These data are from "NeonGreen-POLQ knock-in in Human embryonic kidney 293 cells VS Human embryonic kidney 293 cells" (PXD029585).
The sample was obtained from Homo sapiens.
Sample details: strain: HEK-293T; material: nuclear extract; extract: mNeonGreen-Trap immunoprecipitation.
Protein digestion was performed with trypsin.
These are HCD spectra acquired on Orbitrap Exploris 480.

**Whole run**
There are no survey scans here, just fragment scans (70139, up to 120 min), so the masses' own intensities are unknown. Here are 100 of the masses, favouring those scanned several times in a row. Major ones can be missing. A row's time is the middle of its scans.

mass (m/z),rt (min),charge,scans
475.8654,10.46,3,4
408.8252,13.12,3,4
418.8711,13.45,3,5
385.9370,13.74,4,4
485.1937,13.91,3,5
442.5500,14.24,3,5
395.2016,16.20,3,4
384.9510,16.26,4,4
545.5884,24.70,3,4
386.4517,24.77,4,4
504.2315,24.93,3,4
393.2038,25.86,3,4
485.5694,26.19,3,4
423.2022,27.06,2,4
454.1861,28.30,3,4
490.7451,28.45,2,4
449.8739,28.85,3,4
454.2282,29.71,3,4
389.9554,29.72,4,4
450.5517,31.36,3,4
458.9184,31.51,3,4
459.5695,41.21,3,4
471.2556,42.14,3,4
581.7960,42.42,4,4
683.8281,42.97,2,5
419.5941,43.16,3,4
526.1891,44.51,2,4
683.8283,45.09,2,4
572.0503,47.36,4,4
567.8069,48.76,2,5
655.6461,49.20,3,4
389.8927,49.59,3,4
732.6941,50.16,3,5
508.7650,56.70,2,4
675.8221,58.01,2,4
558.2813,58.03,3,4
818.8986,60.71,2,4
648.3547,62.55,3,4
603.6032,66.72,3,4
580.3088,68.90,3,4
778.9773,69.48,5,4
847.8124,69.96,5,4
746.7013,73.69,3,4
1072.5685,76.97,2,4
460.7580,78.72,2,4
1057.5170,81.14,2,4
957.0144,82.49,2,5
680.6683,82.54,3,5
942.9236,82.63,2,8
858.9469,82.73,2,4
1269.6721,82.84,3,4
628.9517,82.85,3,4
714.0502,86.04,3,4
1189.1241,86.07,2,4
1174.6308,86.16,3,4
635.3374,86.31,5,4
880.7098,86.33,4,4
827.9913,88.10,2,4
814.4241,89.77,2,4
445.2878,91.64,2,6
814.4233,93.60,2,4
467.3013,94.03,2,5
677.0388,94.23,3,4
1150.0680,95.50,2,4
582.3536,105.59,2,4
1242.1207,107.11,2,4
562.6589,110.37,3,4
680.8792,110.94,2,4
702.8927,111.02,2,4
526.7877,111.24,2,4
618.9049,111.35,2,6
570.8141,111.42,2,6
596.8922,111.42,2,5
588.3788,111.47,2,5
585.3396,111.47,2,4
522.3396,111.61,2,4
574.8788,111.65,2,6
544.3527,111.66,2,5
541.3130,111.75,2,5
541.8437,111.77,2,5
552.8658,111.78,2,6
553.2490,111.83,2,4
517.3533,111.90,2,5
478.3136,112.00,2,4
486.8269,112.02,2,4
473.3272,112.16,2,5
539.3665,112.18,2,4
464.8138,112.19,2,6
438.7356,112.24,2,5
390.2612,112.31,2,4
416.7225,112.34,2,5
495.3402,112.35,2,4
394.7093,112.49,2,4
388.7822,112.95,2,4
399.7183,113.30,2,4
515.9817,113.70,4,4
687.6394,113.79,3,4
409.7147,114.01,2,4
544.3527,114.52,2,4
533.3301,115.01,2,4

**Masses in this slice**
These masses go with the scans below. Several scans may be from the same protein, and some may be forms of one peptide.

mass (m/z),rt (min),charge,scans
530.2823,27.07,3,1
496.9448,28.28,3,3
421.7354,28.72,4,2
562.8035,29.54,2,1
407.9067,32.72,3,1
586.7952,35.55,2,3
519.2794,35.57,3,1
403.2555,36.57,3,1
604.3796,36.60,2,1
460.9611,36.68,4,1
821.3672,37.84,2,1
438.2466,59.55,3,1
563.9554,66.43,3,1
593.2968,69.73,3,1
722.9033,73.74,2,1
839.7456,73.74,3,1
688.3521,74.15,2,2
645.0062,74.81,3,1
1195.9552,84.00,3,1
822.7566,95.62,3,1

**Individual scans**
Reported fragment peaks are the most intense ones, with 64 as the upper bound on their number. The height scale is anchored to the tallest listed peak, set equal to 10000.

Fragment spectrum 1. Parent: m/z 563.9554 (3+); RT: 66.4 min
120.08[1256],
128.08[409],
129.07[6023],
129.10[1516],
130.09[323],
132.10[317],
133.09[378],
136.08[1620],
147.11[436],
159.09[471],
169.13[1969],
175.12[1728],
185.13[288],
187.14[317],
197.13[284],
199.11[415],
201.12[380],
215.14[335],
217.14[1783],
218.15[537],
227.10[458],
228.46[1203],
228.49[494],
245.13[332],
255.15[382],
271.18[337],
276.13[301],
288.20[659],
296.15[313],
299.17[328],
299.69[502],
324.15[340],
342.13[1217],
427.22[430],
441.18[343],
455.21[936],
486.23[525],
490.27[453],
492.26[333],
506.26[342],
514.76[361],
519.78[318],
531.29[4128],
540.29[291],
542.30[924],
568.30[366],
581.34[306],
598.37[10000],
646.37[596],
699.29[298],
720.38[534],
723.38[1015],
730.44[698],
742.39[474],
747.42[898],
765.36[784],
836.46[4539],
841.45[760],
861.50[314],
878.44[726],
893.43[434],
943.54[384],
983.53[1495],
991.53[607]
Ranked matches: {"IMPEDIIINCSKDAK": "90%"}
From: DNA topoisomerase 1 (TOP1, P11387)
Fragment assignments: y1-H2O at 129.10, y1-NH3 at 130.09, y1 at 147.11, y2-NH3 at 201.12, a2 at 217.14, y2 at 218.15, b2 at 245.13, y7 at 765.36, y8 at 878.44, y9 at 991.53

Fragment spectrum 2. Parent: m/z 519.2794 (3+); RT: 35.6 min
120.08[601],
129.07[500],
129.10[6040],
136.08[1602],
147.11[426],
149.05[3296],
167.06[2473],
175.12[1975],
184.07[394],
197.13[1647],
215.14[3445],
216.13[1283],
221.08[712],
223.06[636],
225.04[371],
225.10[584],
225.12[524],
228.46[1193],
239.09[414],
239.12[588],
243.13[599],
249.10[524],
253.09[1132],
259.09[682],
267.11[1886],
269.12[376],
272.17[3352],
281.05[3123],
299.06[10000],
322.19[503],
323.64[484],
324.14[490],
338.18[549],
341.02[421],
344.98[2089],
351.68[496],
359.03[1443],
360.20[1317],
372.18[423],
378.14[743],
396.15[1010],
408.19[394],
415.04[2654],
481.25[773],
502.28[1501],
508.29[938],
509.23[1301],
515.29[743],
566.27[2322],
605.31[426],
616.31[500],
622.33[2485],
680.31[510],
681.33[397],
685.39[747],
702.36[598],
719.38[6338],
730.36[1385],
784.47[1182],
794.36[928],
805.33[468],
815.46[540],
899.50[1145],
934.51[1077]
Ranked matches: {"HEELLSKPNGIYR": "99%"}
From: ATP-binding cassette sub-family B member 10, mitochondrial (ABCB10, Q9NRK6)
Fragment assignments: imm(Y) at 136.08, y1 at 175.12, a2 at 239.12, b2-H2O at 249.10, b2 at 267.11, PNG internal at 269.12, y2 at 338.18, y6-NH3(2+) at 351.68, y6(2+) at 360.20, EEL internal at 372.18, b3-H2O at 378.14, b3 at 396.15, y4 at 508.29, b4 at 509.23, y9-H2O(2+) at 515.29, y5-NH3 at 605.31, b5 at 622.33, y6-NH3 at 702.36, y6 at 719.38, b8 at 934.51

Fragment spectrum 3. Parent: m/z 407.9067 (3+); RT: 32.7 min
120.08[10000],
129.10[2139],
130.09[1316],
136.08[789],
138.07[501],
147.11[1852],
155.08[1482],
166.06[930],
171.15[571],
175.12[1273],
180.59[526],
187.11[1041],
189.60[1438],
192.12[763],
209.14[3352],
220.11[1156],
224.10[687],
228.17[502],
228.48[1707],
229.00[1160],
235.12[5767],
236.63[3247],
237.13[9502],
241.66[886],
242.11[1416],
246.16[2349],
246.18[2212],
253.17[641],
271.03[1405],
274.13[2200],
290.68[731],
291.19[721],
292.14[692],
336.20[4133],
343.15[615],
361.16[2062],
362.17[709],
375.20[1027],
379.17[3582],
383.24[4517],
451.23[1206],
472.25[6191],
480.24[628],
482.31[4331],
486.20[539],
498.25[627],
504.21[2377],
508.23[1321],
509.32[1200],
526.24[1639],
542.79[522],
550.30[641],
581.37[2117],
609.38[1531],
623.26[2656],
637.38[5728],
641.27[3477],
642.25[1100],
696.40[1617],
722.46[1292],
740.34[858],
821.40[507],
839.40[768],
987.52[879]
Ranked matches: {"LRPAAAGLPEAR": "99%"}
From: ATP-binding cassette sub-family B member 10, mitochondrial (ABCB10, Q9NRK6)
Fragment assignments: y1 at 175.12, y4(2+) at 236.63, y2 at 246.16, b2-NH3 at 253.17, b6(2+) at 290.68, y3 at 375.20, y4 at 472.25, b5 at 509.32, a7 at 609.38, b7 at 637.38
Looks chimeric with: HPGSFDVVHVK (3+), giving y1 at 147.11, b2 at 235.12, y2 at 246.18, b3 at 292.14, b4 at 379.17, y3 at 383.24, y4 at 482.31, b5 at 526.24, y5 at 581.37, b6 at 641.27, y6 at 696.40, b7 at 740.34, b8 at 839.40, y9 at 987.52

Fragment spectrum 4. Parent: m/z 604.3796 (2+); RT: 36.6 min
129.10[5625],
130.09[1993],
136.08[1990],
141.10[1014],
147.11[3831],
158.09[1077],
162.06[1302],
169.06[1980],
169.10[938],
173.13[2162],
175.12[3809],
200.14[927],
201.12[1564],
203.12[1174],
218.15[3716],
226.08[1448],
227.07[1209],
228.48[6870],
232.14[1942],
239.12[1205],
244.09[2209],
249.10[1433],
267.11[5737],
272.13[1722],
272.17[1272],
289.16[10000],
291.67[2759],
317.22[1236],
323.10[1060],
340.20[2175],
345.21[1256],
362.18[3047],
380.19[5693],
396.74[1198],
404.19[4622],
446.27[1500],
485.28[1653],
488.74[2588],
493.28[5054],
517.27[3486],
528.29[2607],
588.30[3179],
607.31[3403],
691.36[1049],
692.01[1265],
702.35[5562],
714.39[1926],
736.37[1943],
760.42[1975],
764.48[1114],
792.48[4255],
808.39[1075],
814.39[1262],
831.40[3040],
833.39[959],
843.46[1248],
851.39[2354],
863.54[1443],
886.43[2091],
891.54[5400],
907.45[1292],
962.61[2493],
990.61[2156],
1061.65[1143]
Ranked matches: {"RLSQPPLVVAK": "99%"}
From: Methylcytosine dioxygenase TET1 (TET1, Q8NFU7)
Fragment assignments: y1-H2O at 129.10, y1-NH3 at 130.09, y1 at 147.11, y2-H2O at 200.14, y2-NH3 at 201.12, y2 at 218.15, b5(2+) at 291.67, y3 at 317.22, b6(2+) at 340.20, b7(2+) at 396.74, b8(2+) at 446.27, b4 at 485.28, a7 at 764.48, b7 at 792.48, a8 at 863.54, b8 at 891.54, a9 at 962.61, b9 at 990.61, b10 at 1061.65
Looks chimeric with: HEIINEDQENAIDNR (3+), giving y1 at 175.12, b2 at 267.11, y2 at 289.16, b3 at 380.19, y3 at 404.19, b4 at 493.28, y4 at 517.27, y6 at 702.35, b6 at 736.37, y7 at 831.40, b7 at 851.39

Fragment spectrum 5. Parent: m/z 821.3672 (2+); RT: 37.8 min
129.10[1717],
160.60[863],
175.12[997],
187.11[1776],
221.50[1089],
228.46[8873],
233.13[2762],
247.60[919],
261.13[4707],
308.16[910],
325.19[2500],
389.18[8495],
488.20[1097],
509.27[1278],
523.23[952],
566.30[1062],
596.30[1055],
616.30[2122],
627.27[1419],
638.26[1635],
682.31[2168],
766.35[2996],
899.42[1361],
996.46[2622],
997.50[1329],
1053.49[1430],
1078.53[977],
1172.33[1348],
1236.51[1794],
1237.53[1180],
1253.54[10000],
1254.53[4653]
Ranked matches: {"M(ox)LQPCGPPADKPEEN": "99%"}
From: Splicing factor 3B subunit 5 (SF3B5, Q9BWJ5)
Fragment assignments: a2 at 233.13, b2 at 261.13, b3-CH4SO at 325.19, b3 at 389.18, y4 at 488.20, PPADK internal at 509.27, PCGPPA internal at 523.23, y5 at 616.30, y12(2+) at 627.27, b13-NH3(2+) at 682.31, y8 at 899.42, y9 at 996.46, y10 at 1053.49, y12-NH3 at 1236.51, y12 at 1253.54

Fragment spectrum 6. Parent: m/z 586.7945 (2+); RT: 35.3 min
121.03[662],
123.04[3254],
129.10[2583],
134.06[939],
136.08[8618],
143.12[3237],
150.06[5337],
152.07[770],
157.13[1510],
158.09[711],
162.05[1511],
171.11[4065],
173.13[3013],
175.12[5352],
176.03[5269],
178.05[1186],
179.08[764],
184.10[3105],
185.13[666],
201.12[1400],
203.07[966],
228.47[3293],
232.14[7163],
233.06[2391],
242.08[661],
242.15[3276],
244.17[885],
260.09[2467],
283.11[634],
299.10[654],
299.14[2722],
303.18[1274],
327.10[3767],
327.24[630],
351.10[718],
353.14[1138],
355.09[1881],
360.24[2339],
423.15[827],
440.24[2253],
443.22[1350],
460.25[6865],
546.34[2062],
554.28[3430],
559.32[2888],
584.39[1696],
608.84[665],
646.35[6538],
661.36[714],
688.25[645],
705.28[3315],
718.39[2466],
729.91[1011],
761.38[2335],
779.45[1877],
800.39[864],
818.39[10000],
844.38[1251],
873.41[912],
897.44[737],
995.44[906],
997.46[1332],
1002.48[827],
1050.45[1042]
Ranked matches: {"AVAILC(triox)NHQR": "90%"}
From: DNA topoisomerase 1 (TOP1, P11387)
Fragment assignments: a2 at 143.12, y1-NH3 at 158.09, b2 at 171.11, y1 at 175.12, b3 at 242.15, y2 at 303.18, y5(2+) at 353.14, y3 at 440.24, y4 at 554.28, y5-NH3 at 688.25, y5 at 705.28, y8 at 1002.48

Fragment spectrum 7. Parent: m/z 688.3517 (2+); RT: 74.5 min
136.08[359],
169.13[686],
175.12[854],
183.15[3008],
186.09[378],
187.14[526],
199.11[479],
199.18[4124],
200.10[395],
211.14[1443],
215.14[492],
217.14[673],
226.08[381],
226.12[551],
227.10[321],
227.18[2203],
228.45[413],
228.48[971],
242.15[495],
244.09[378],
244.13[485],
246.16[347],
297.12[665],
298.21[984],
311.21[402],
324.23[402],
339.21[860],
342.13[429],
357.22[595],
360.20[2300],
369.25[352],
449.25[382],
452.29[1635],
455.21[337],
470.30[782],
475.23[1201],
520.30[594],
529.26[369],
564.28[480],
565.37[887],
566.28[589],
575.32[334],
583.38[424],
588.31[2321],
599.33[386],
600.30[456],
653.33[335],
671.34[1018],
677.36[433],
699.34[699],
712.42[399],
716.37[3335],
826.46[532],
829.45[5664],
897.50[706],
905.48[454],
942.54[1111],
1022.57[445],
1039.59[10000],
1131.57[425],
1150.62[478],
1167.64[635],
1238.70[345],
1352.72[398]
Ranked matches: {"IMPEDIIINCSK": "90%"}
From: DNA topoisomerase 1 (TOP1, P11387)
Fragment assignments: a2 at 217.14, y5 at 564.28, y10(2+) at 566.28, a6 at 671.34, y6 at 677.36, b6 at 699.34, y8 at 905.48, y10 at 1131.57
Looks chimeric with: IIAATIENAQPILQIDNAR (3+), giving y1 at 175.12, b2 at 227.18, y2 at 246.16, b3 at 298.21, y3 at 360.20, b4 at 369.25, b5 at 470.30, y4 at 475.23, b6 at 583.38, y5 at 588.31, b7 at 712.42, y6 at 716.37, b8 at 826.46, y7 at 829.45, b9 at 897.50, y8 at 942.54, y9 at 1039.59, y12 at 1352.72

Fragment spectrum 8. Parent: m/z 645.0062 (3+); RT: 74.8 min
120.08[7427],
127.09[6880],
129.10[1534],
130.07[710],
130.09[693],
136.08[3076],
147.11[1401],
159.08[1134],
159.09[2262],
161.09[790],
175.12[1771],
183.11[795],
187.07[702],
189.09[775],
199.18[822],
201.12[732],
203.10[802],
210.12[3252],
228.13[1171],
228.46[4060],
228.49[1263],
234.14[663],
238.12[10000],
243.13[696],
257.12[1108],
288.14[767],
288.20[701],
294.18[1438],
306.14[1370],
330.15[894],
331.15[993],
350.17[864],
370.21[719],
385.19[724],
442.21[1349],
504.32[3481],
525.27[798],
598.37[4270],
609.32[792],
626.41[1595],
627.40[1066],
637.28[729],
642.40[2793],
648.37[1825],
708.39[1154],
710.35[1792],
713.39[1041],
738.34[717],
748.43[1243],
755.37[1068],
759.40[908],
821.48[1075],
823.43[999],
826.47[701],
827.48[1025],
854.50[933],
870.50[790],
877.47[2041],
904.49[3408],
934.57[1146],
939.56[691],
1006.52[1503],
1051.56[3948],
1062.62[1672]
Ranked matches: {"QQLQQELELLNAYQSK": "90%"}
From: Isoform 2 of Serine/threonine-protein kinase TAO2 (TAOK2, Q9UL54-2)
Fragment assignments: y1-H2O at 129.10, y1-NH3 at 130.09, imm(Y) at 136.08, y1 at 147.11, y2 at 234.14, b2 at 257.12, b3 at 370.21, y4 at 525.27, y6 at 710.35, b6-NH3 at 738.34, b6 at 755.37, y7 at 823.43

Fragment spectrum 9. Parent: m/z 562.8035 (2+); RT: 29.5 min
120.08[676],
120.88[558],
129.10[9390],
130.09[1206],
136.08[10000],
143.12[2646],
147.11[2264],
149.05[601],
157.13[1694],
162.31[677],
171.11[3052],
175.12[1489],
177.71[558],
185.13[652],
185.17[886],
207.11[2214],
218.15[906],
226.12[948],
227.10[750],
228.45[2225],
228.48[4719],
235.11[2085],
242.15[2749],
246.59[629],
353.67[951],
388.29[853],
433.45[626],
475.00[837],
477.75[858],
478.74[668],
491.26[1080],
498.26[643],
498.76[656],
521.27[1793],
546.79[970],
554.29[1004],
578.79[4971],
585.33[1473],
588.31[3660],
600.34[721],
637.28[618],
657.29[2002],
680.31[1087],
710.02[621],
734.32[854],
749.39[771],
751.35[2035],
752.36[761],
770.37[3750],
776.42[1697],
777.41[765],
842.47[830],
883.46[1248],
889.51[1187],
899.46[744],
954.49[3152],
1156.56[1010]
Relative to scan 6, this peptide measures about 47.98 Da lighter. The peaks in common include that scan's b2, b3, y1 and y4. Shifted by that mass: scan 6's y5 to 657.29, y8 to 954.49.
Ranked matches: {"AVAILCNHQR": "99%"}
From: DNA topoisomerase 1 (TOP1, P11387)
Fragment assignments: a2 at 143.12, b2 at 171.11, y1 at 175.12, b3 at 242.15, y8(2+) at 477.75, y4 at 554.29, y5 at 657.29, y6 at 770.37, y7 at 883.46, y8 at 954.49

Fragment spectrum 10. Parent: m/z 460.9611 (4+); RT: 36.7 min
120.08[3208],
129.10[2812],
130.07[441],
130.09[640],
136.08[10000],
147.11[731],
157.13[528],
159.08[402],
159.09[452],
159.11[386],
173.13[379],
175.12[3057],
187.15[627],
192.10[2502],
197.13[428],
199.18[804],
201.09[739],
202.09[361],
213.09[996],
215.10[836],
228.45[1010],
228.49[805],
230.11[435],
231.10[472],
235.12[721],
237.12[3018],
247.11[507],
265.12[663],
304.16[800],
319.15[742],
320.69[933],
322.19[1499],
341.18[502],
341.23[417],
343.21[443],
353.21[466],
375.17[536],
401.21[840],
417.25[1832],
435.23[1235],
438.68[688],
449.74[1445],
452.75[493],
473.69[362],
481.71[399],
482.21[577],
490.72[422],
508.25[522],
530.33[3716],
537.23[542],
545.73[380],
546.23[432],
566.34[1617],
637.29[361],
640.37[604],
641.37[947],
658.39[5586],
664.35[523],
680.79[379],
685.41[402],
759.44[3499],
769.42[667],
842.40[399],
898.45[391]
Ranked matches: {"SGDHLHNDSQIEADFR": "90%"}
From: DNA topoisomerase 1 (TOP1, P11387)
Fragment assignments: imm(F) at 120.08, y1 at 175.12, y5(2+) at 319.15, y2 at 322.19, b8(2+) at 438.68, b9-NH3(2+) at 473.69, b9(2+) at 482.21, y4 at 508.25, b10-H2O(2+) at 537.23, b10(2+) at 546.23, y5 at 637.29

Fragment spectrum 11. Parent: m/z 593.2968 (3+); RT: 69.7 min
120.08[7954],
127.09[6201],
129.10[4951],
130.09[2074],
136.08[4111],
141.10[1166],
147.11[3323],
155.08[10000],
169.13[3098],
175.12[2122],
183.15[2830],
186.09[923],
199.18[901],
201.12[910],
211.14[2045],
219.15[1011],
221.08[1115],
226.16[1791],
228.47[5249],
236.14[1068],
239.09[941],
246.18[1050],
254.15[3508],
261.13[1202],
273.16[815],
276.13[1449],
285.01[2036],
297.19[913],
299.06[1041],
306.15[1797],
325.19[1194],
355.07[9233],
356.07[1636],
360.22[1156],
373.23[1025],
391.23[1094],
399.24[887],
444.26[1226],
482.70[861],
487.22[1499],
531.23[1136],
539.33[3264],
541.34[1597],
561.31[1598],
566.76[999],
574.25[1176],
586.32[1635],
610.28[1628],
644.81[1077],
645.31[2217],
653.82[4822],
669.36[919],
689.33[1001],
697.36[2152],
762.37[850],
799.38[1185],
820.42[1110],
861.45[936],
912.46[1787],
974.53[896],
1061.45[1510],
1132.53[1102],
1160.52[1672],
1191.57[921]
Ranked matches: {"GPVFAPPYEPLPENVK + an aluminium ion in place of three protons (+23.958 Da) (site open)": "90%"}
From: DNA topoisomerase 1 (TOP1, P11387)
Fragment assignments: imm(F) at 120.08, a2 at 127.09, y1-H2O at 129.10, y1-NH3 at 130.09, imm(Y) at 136.08, y1 at 147.11, b2 at 155.08, PL-CO internal at 183.15, PL internal at 211.14, a3 at 226.16, b3-H2O at 236.14, y2 at 246.18, b3 at 254.15, y3 at 360.22, y5 at 586.32, y11-H2O(2+) at 644.81, y11-NH3(2+) at 645.31, y11(2+) at 653.82, y12(2+) at 689.33, y10-H2O at 1191.57

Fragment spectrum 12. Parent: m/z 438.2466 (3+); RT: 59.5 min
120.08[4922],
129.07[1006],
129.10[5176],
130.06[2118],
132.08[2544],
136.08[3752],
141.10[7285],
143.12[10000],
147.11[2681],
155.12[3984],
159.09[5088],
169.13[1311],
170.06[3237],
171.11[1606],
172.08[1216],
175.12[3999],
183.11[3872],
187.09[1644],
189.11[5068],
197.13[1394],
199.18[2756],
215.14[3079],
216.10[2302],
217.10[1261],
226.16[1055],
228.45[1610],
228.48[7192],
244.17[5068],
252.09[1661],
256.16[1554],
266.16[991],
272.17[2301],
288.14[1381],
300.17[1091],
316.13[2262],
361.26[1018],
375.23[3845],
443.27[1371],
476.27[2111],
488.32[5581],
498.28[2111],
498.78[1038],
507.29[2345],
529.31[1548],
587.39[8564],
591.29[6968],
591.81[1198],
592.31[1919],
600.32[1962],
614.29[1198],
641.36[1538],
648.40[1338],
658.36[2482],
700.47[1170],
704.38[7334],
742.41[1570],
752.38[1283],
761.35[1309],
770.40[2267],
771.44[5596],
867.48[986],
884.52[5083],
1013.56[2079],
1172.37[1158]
Ranked matches: {"LWELLEREPK": "99%"}
From: ATP-binding cassette sub-family B member 10, mitochondrial (ABCB10, Q9NRK6)
Fragment assignments: y1-H2O at 129.10, y1 at 147.11, imm(W) at 159.09, y2-H2O at 226.16, y2 at 244.17, a2 at 272.17, b2 at 300.17, y8-H2O(2+) at 498.28, y8-NH3(2+) at 498.78, y8(2+) at 507.29, y4 at 529.31, y9-NH3(2+) at 591.81, y9(2+) at 600.32, y5 at 658.36, y6 at 771.44, y7 at 884.52, y8 at 1013.56

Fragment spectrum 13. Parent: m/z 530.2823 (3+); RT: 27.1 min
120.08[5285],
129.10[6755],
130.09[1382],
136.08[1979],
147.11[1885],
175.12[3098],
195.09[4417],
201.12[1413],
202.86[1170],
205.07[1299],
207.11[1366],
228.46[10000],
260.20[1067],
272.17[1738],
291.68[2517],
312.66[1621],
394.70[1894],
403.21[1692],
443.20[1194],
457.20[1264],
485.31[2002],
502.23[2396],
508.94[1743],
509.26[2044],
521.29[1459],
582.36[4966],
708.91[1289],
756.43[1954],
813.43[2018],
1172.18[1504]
Ranked matches: {"KEKENGFSSPPQIK": "90%"}
From: DNA topoisomerase 1 (TOP1, P11387)
Fragment assignments: imm(F) at 120.08, y1-H2O at 129.10, y1-NH3 at 130.09, y1 at 147.11, y2 at 260.20, y5(2+) at 291.68, y4 at 485.31, y5 at 582.36, y7 at 756.43

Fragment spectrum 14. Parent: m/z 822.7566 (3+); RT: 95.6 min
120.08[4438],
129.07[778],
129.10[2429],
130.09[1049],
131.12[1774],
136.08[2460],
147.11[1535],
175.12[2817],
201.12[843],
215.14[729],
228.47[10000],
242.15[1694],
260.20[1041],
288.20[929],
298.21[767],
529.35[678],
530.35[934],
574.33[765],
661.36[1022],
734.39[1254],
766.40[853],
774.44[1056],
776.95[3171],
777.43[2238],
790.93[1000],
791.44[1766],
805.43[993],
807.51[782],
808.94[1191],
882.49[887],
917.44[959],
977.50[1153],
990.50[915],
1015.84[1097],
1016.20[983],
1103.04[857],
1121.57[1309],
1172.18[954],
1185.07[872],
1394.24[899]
Ranked matches: {"LAILAEQYDQSISEMLSSQALR": "90%"}
From: Isoform 2 of Serine/threonine-protein kinase TAO2 (TAOK2, Q9UL54-2)
Fragment assignments: imm(Y) at 136.08, y1 at 175.12, y2 at 288.20, b3 at 298.21, y5 at 574.33, y6 at 661.36, y7 at 774.44, y10 at 1121.57

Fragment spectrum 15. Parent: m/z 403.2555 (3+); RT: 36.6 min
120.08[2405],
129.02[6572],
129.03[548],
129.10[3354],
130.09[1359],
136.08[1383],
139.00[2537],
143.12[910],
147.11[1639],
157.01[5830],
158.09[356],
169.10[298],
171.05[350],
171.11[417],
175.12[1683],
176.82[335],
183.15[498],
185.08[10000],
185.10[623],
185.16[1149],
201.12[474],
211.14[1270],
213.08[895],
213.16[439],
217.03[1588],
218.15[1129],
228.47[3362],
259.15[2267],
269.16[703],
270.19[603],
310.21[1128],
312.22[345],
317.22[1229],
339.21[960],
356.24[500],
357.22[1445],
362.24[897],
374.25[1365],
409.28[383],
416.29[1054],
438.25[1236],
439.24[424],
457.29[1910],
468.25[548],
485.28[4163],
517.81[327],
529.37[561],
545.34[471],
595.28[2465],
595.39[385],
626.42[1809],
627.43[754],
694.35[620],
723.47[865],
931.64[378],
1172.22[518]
The same neutral mass as scan 4, in a different charge state and at about the same time. Recurring here: that scan's b4, y1, y2 and y3.
Ranked matches: {"RLSQPPLVVAK": "99%"}
From: Methylcytosine dioxygenase TET1 (TET1, Q8NFU7)
Fragment assignments: y1-H2O at 129.10, y1-NH3 at 130.09, y1 at 147.11, y2-NH3 at 201.12, y2 at 218.15, b2 at 270.19, PLV internal at 310.21, y3 at 317.22, b3-H2O at 339.21, b3 at 357.22, y7(2+) at 362.24, PLVV internal at 409.28, y4 at 416.29, a4 at 457.29, b4-NH3 at 468.25, b4 at 485.28, y10-NH3(2+) at 517.81, y5 at 529.37, y6 at 626.42, y7 at 723.47

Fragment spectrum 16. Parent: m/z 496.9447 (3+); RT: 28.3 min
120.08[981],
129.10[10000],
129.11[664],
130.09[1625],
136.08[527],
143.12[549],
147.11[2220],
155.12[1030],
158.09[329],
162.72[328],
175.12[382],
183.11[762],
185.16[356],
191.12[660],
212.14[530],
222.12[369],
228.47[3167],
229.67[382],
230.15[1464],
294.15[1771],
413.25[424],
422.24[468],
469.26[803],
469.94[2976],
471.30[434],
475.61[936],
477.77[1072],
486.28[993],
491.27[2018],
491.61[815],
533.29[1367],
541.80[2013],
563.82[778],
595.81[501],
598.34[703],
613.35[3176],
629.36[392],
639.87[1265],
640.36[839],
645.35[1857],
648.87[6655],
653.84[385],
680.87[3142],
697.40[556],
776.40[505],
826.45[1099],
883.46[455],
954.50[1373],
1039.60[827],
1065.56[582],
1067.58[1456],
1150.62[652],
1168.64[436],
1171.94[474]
Ranked matches: {"KAVQRLEEQLM(ox)K": "99%"}
From: DNA topoisomerase 1 (TOP1, P11387)
Fragment assignments: y1-H2O at 129.10, imm(R) at 129.11, y1-NH3 at 130.09, y1 at 147.11, b2-NH3 at 183.11, y2-CH4SO at 230.15, y2 at 294.15, b7(2+) at 413.25, b8-NH3(2+) at 469.26, y4-CH4SO at 471.30, precursor-CH4SO(3+) at 475.61, b8(2+) at 477.77, precursor-NH3(3+) at 491.27, b9-NH3(2+) at 533.29, b9(2+) at 541.80, y9-CH4SO(2+) at 563.82, y9(2+) at 595.81, b10(2+) at 598.34, y10-CH4SO(2+) at 613.35, y10(2+) at 645.35, y11-CH4SO(2+) at 648.87, y11(2+) at 680.87, b9-NH3 at 1065.56

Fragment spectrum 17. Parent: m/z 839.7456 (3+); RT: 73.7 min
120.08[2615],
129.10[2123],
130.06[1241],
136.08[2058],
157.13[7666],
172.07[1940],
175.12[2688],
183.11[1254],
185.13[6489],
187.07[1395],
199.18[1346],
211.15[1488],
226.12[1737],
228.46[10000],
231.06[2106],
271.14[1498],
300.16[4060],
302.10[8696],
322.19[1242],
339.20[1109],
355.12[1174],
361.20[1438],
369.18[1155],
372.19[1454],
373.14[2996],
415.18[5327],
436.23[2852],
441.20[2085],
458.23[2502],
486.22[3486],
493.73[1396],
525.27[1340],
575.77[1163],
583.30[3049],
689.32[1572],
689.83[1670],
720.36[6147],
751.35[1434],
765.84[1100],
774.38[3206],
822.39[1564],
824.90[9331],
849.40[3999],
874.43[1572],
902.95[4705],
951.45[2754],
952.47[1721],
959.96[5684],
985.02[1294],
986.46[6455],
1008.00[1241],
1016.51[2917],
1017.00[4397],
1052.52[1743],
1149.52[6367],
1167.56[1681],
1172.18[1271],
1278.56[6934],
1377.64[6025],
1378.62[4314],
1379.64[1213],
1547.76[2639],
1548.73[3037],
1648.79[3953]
Ranked matches: no confident match

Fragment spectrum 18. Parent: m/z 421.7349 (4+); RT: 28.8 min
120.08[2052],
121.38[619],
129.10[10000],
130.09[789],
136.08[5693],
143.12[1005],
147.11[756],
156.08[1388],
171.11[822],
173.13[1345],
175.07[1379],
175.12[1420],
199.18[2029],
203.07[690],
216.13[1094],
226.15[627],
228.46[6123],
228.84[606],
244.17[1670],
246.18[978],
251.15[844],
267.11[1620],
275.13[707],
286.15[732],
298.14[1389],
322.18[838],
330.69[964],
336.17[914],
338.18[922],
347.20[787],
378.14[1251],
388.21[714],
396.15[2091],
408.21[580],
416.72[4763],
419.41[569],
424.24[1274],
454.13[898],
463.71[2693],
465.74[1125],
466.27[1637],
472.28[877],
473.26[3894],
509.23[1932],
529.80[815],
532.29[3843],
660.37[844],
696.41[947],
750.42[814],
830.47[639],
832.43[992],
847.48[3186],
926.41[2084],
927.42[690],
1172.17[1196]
Relative to scan 2, this peptide measures about 128.09 Da heavier. Recurring here: scan 2's b2, b3 and b4. Shifted by that mass, divided by the ion's charge: scan 2's y2 to 466.27 (y3 here), y6 to 847.48 (y7 here), y6(2+) to 424.24 (y7(2+) here).
Ranked matches: {"HEELLSKPNGIYRK": "99%"}
From: ATP-binding cassette sub-family B member 10, mitochondrial (ABCB10, Q9NRK6)
Fragment assignments: y1-H2O at 129.10, y1-NH3 at 130.09, imm(Y) at 136.08, y1 at 147.11, b2 at 267.11, b3-H2O at 378.14, b3 at 396.15, y7(2+) at 424.24, y3 at 466.27, b4 at 509.23, y6 at 750.42, y7-NH3 at 830.47, y7 at 847.48

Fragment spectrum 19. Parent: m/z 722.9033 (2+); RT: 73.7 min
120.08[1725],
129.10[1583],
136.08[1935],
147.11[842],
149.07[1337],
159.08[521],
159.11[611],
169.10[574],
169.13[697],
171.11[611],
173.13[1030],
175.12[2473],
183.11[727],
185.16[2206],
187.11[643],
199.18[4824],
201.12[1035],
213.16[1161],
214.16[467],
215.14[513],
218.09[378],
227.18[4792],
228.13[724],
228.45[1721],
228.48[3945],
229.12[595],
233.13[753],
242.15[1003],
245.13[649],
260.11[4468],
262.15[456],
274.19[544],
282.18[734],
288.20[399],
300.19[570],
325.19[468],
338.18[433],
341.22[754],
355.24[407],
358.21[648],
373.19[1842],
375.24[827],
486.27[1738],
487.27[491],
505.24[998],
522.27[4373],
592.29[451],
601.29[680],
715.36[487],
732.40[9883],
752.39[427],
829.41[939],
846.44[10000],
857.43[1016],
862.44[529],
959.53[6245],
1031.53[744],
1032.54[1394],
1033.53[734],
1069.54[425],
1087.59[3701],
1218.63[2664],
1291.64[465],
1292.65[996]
Ranked matches: {"LLMQINPLPYSR": "99%"}
From: Isoform 2 of Phosphatidylinositol N-acetylglucosaminyltransferase subunit Q (PIGQ, Q9BRB3-2)
Fragment assignments: imm(Y) at 136.08, y1 at 175.12, a2 at 199.18, b2 at 227.18, IN internal at 228.13, QI internal at 242.15, LM internal at 245.13, MQ internal at 260.11, y2 at 262.15, INP internal at 325.19, b3 at 358.21, LMQ internal at 373.19, b4 at 486.27, y4-NH3 at 505.24, y4 at 522.27, y6 at 732.40, y7-NH3 at 829.41, y7 at 846.44, y8 at 959.53, y9 at 1087.59, y10 at 1218.63

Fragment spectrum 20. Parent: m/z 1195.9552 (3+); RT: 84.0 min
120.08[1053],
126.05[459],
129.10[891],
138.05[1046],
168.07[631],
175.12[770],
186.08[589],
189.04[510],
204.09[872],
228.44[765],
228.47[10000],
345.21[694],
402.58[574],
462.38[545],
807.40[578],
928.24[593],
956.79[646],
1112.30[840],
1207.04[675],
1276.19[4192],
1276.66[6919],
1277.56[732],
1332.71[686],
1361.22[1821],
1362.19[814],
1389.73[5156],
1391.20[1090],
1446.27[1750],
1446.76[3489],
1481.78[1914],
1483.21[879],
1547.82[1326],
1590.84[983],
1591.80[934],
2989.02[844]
Ranked matches: {"LGFSSMALGGIPAEAAAQGYPAPPPAPAWPSRPVPR isolated at M+1": "60%", "other": "40%"}
From: Isoform 2 of Serine/threonine-protein kinase TAO2 (TAOK2, Q9UL54-2), if the peptide is right
Fragment assignments: imm(F) at 120.08, y1 at 175.12, b8 at 807.40, y25(2+) at 1276.19, y26(2+) at 1332.71, y27(2+) at 1361.22, y28(2+) at 1389.73, y29(2+) at 1446.27, y29(2+) M+1 at 1446.76, y30(2+) at 1481.78, y32(2+) at 1590.84

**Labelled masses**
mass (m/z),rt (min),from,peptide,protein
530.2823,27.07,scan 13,KEKENGFSSPPQIK,TOP1
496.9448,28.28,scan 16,KAVQRLEEQLM(ox)K,TOP1
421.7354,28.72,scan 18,HEELLSKPNGIYRK,ABCB10
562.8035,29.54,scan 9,AVAILCNHQR,TOP1
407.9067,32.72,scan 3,LRPAAAGLPEAR,ABCB10
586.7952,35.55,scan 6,AVAILC(triox)NHQR,TOP1
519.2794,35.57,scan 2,HEELLSKPNGIYR,ABCB10
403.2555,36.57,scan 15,RLSQPPLVVAK,TET1
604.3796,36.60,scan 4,RLSQPPLVVAK,TET1
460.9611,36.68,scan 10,SGDHLHNDSQIEADFR,TOP1
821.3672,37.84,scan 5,M(ox)LQPCGPPADKPEEN,SF3B5
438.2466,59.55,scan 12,LWELLEREPK,ABCB10
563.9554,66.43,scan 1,IMPEDIIINCSKDAK,TOP1
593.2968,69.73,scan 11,GPVFAPPYEPLPENVK with an aluminium ion in place of three protons (+23.958 Da) (unlocalised),TOP1
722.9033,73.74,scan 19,LLMQINPLPYSR,PIGQ
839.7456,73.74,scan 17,unknown,-
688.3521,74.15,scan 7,IMPEDIIINCSK,TOP1
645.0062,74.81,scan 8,QQLQQELELLNAYQSK,TAOK2
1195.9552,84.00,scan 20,LGFSSMALGGIPAEAAAQGYPAPPPAPAWPSRPVPR isolated at M+1 (uncertain),"TAOK2, if the peptide is right"
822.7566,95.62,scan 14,LAILAEQYDQSISEMLSSQALR,TAOK2

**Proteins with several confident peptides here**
- Scans 1, 6, 7, 9, 10, 11, 13 and 16: 7 peptides of DNA topoisomerase 1 (TOP1, P11387). These scans cover residues 2-17, 104-117, 224-239, 377-391, 625-634 and 689-700 of its 765 residues.
- Scans 2, 3, 12 and 18: 4 peptides of ATP-binding cassette sub-family B member 10, mitochondrial (ABCB10, Q9NRK6). These scans cover residues 147-158, 465-474 and 715-728 of its 738 residues.
- Scans 8 and 14: 2 peptides of Isoform 2 of Serine/threonine-protein kinase TAO2 (TAOK2, Q9UL54-2). These scans cover residues 796-817 and 831-846 of its 1049 residues. Scan 20 may belong here too.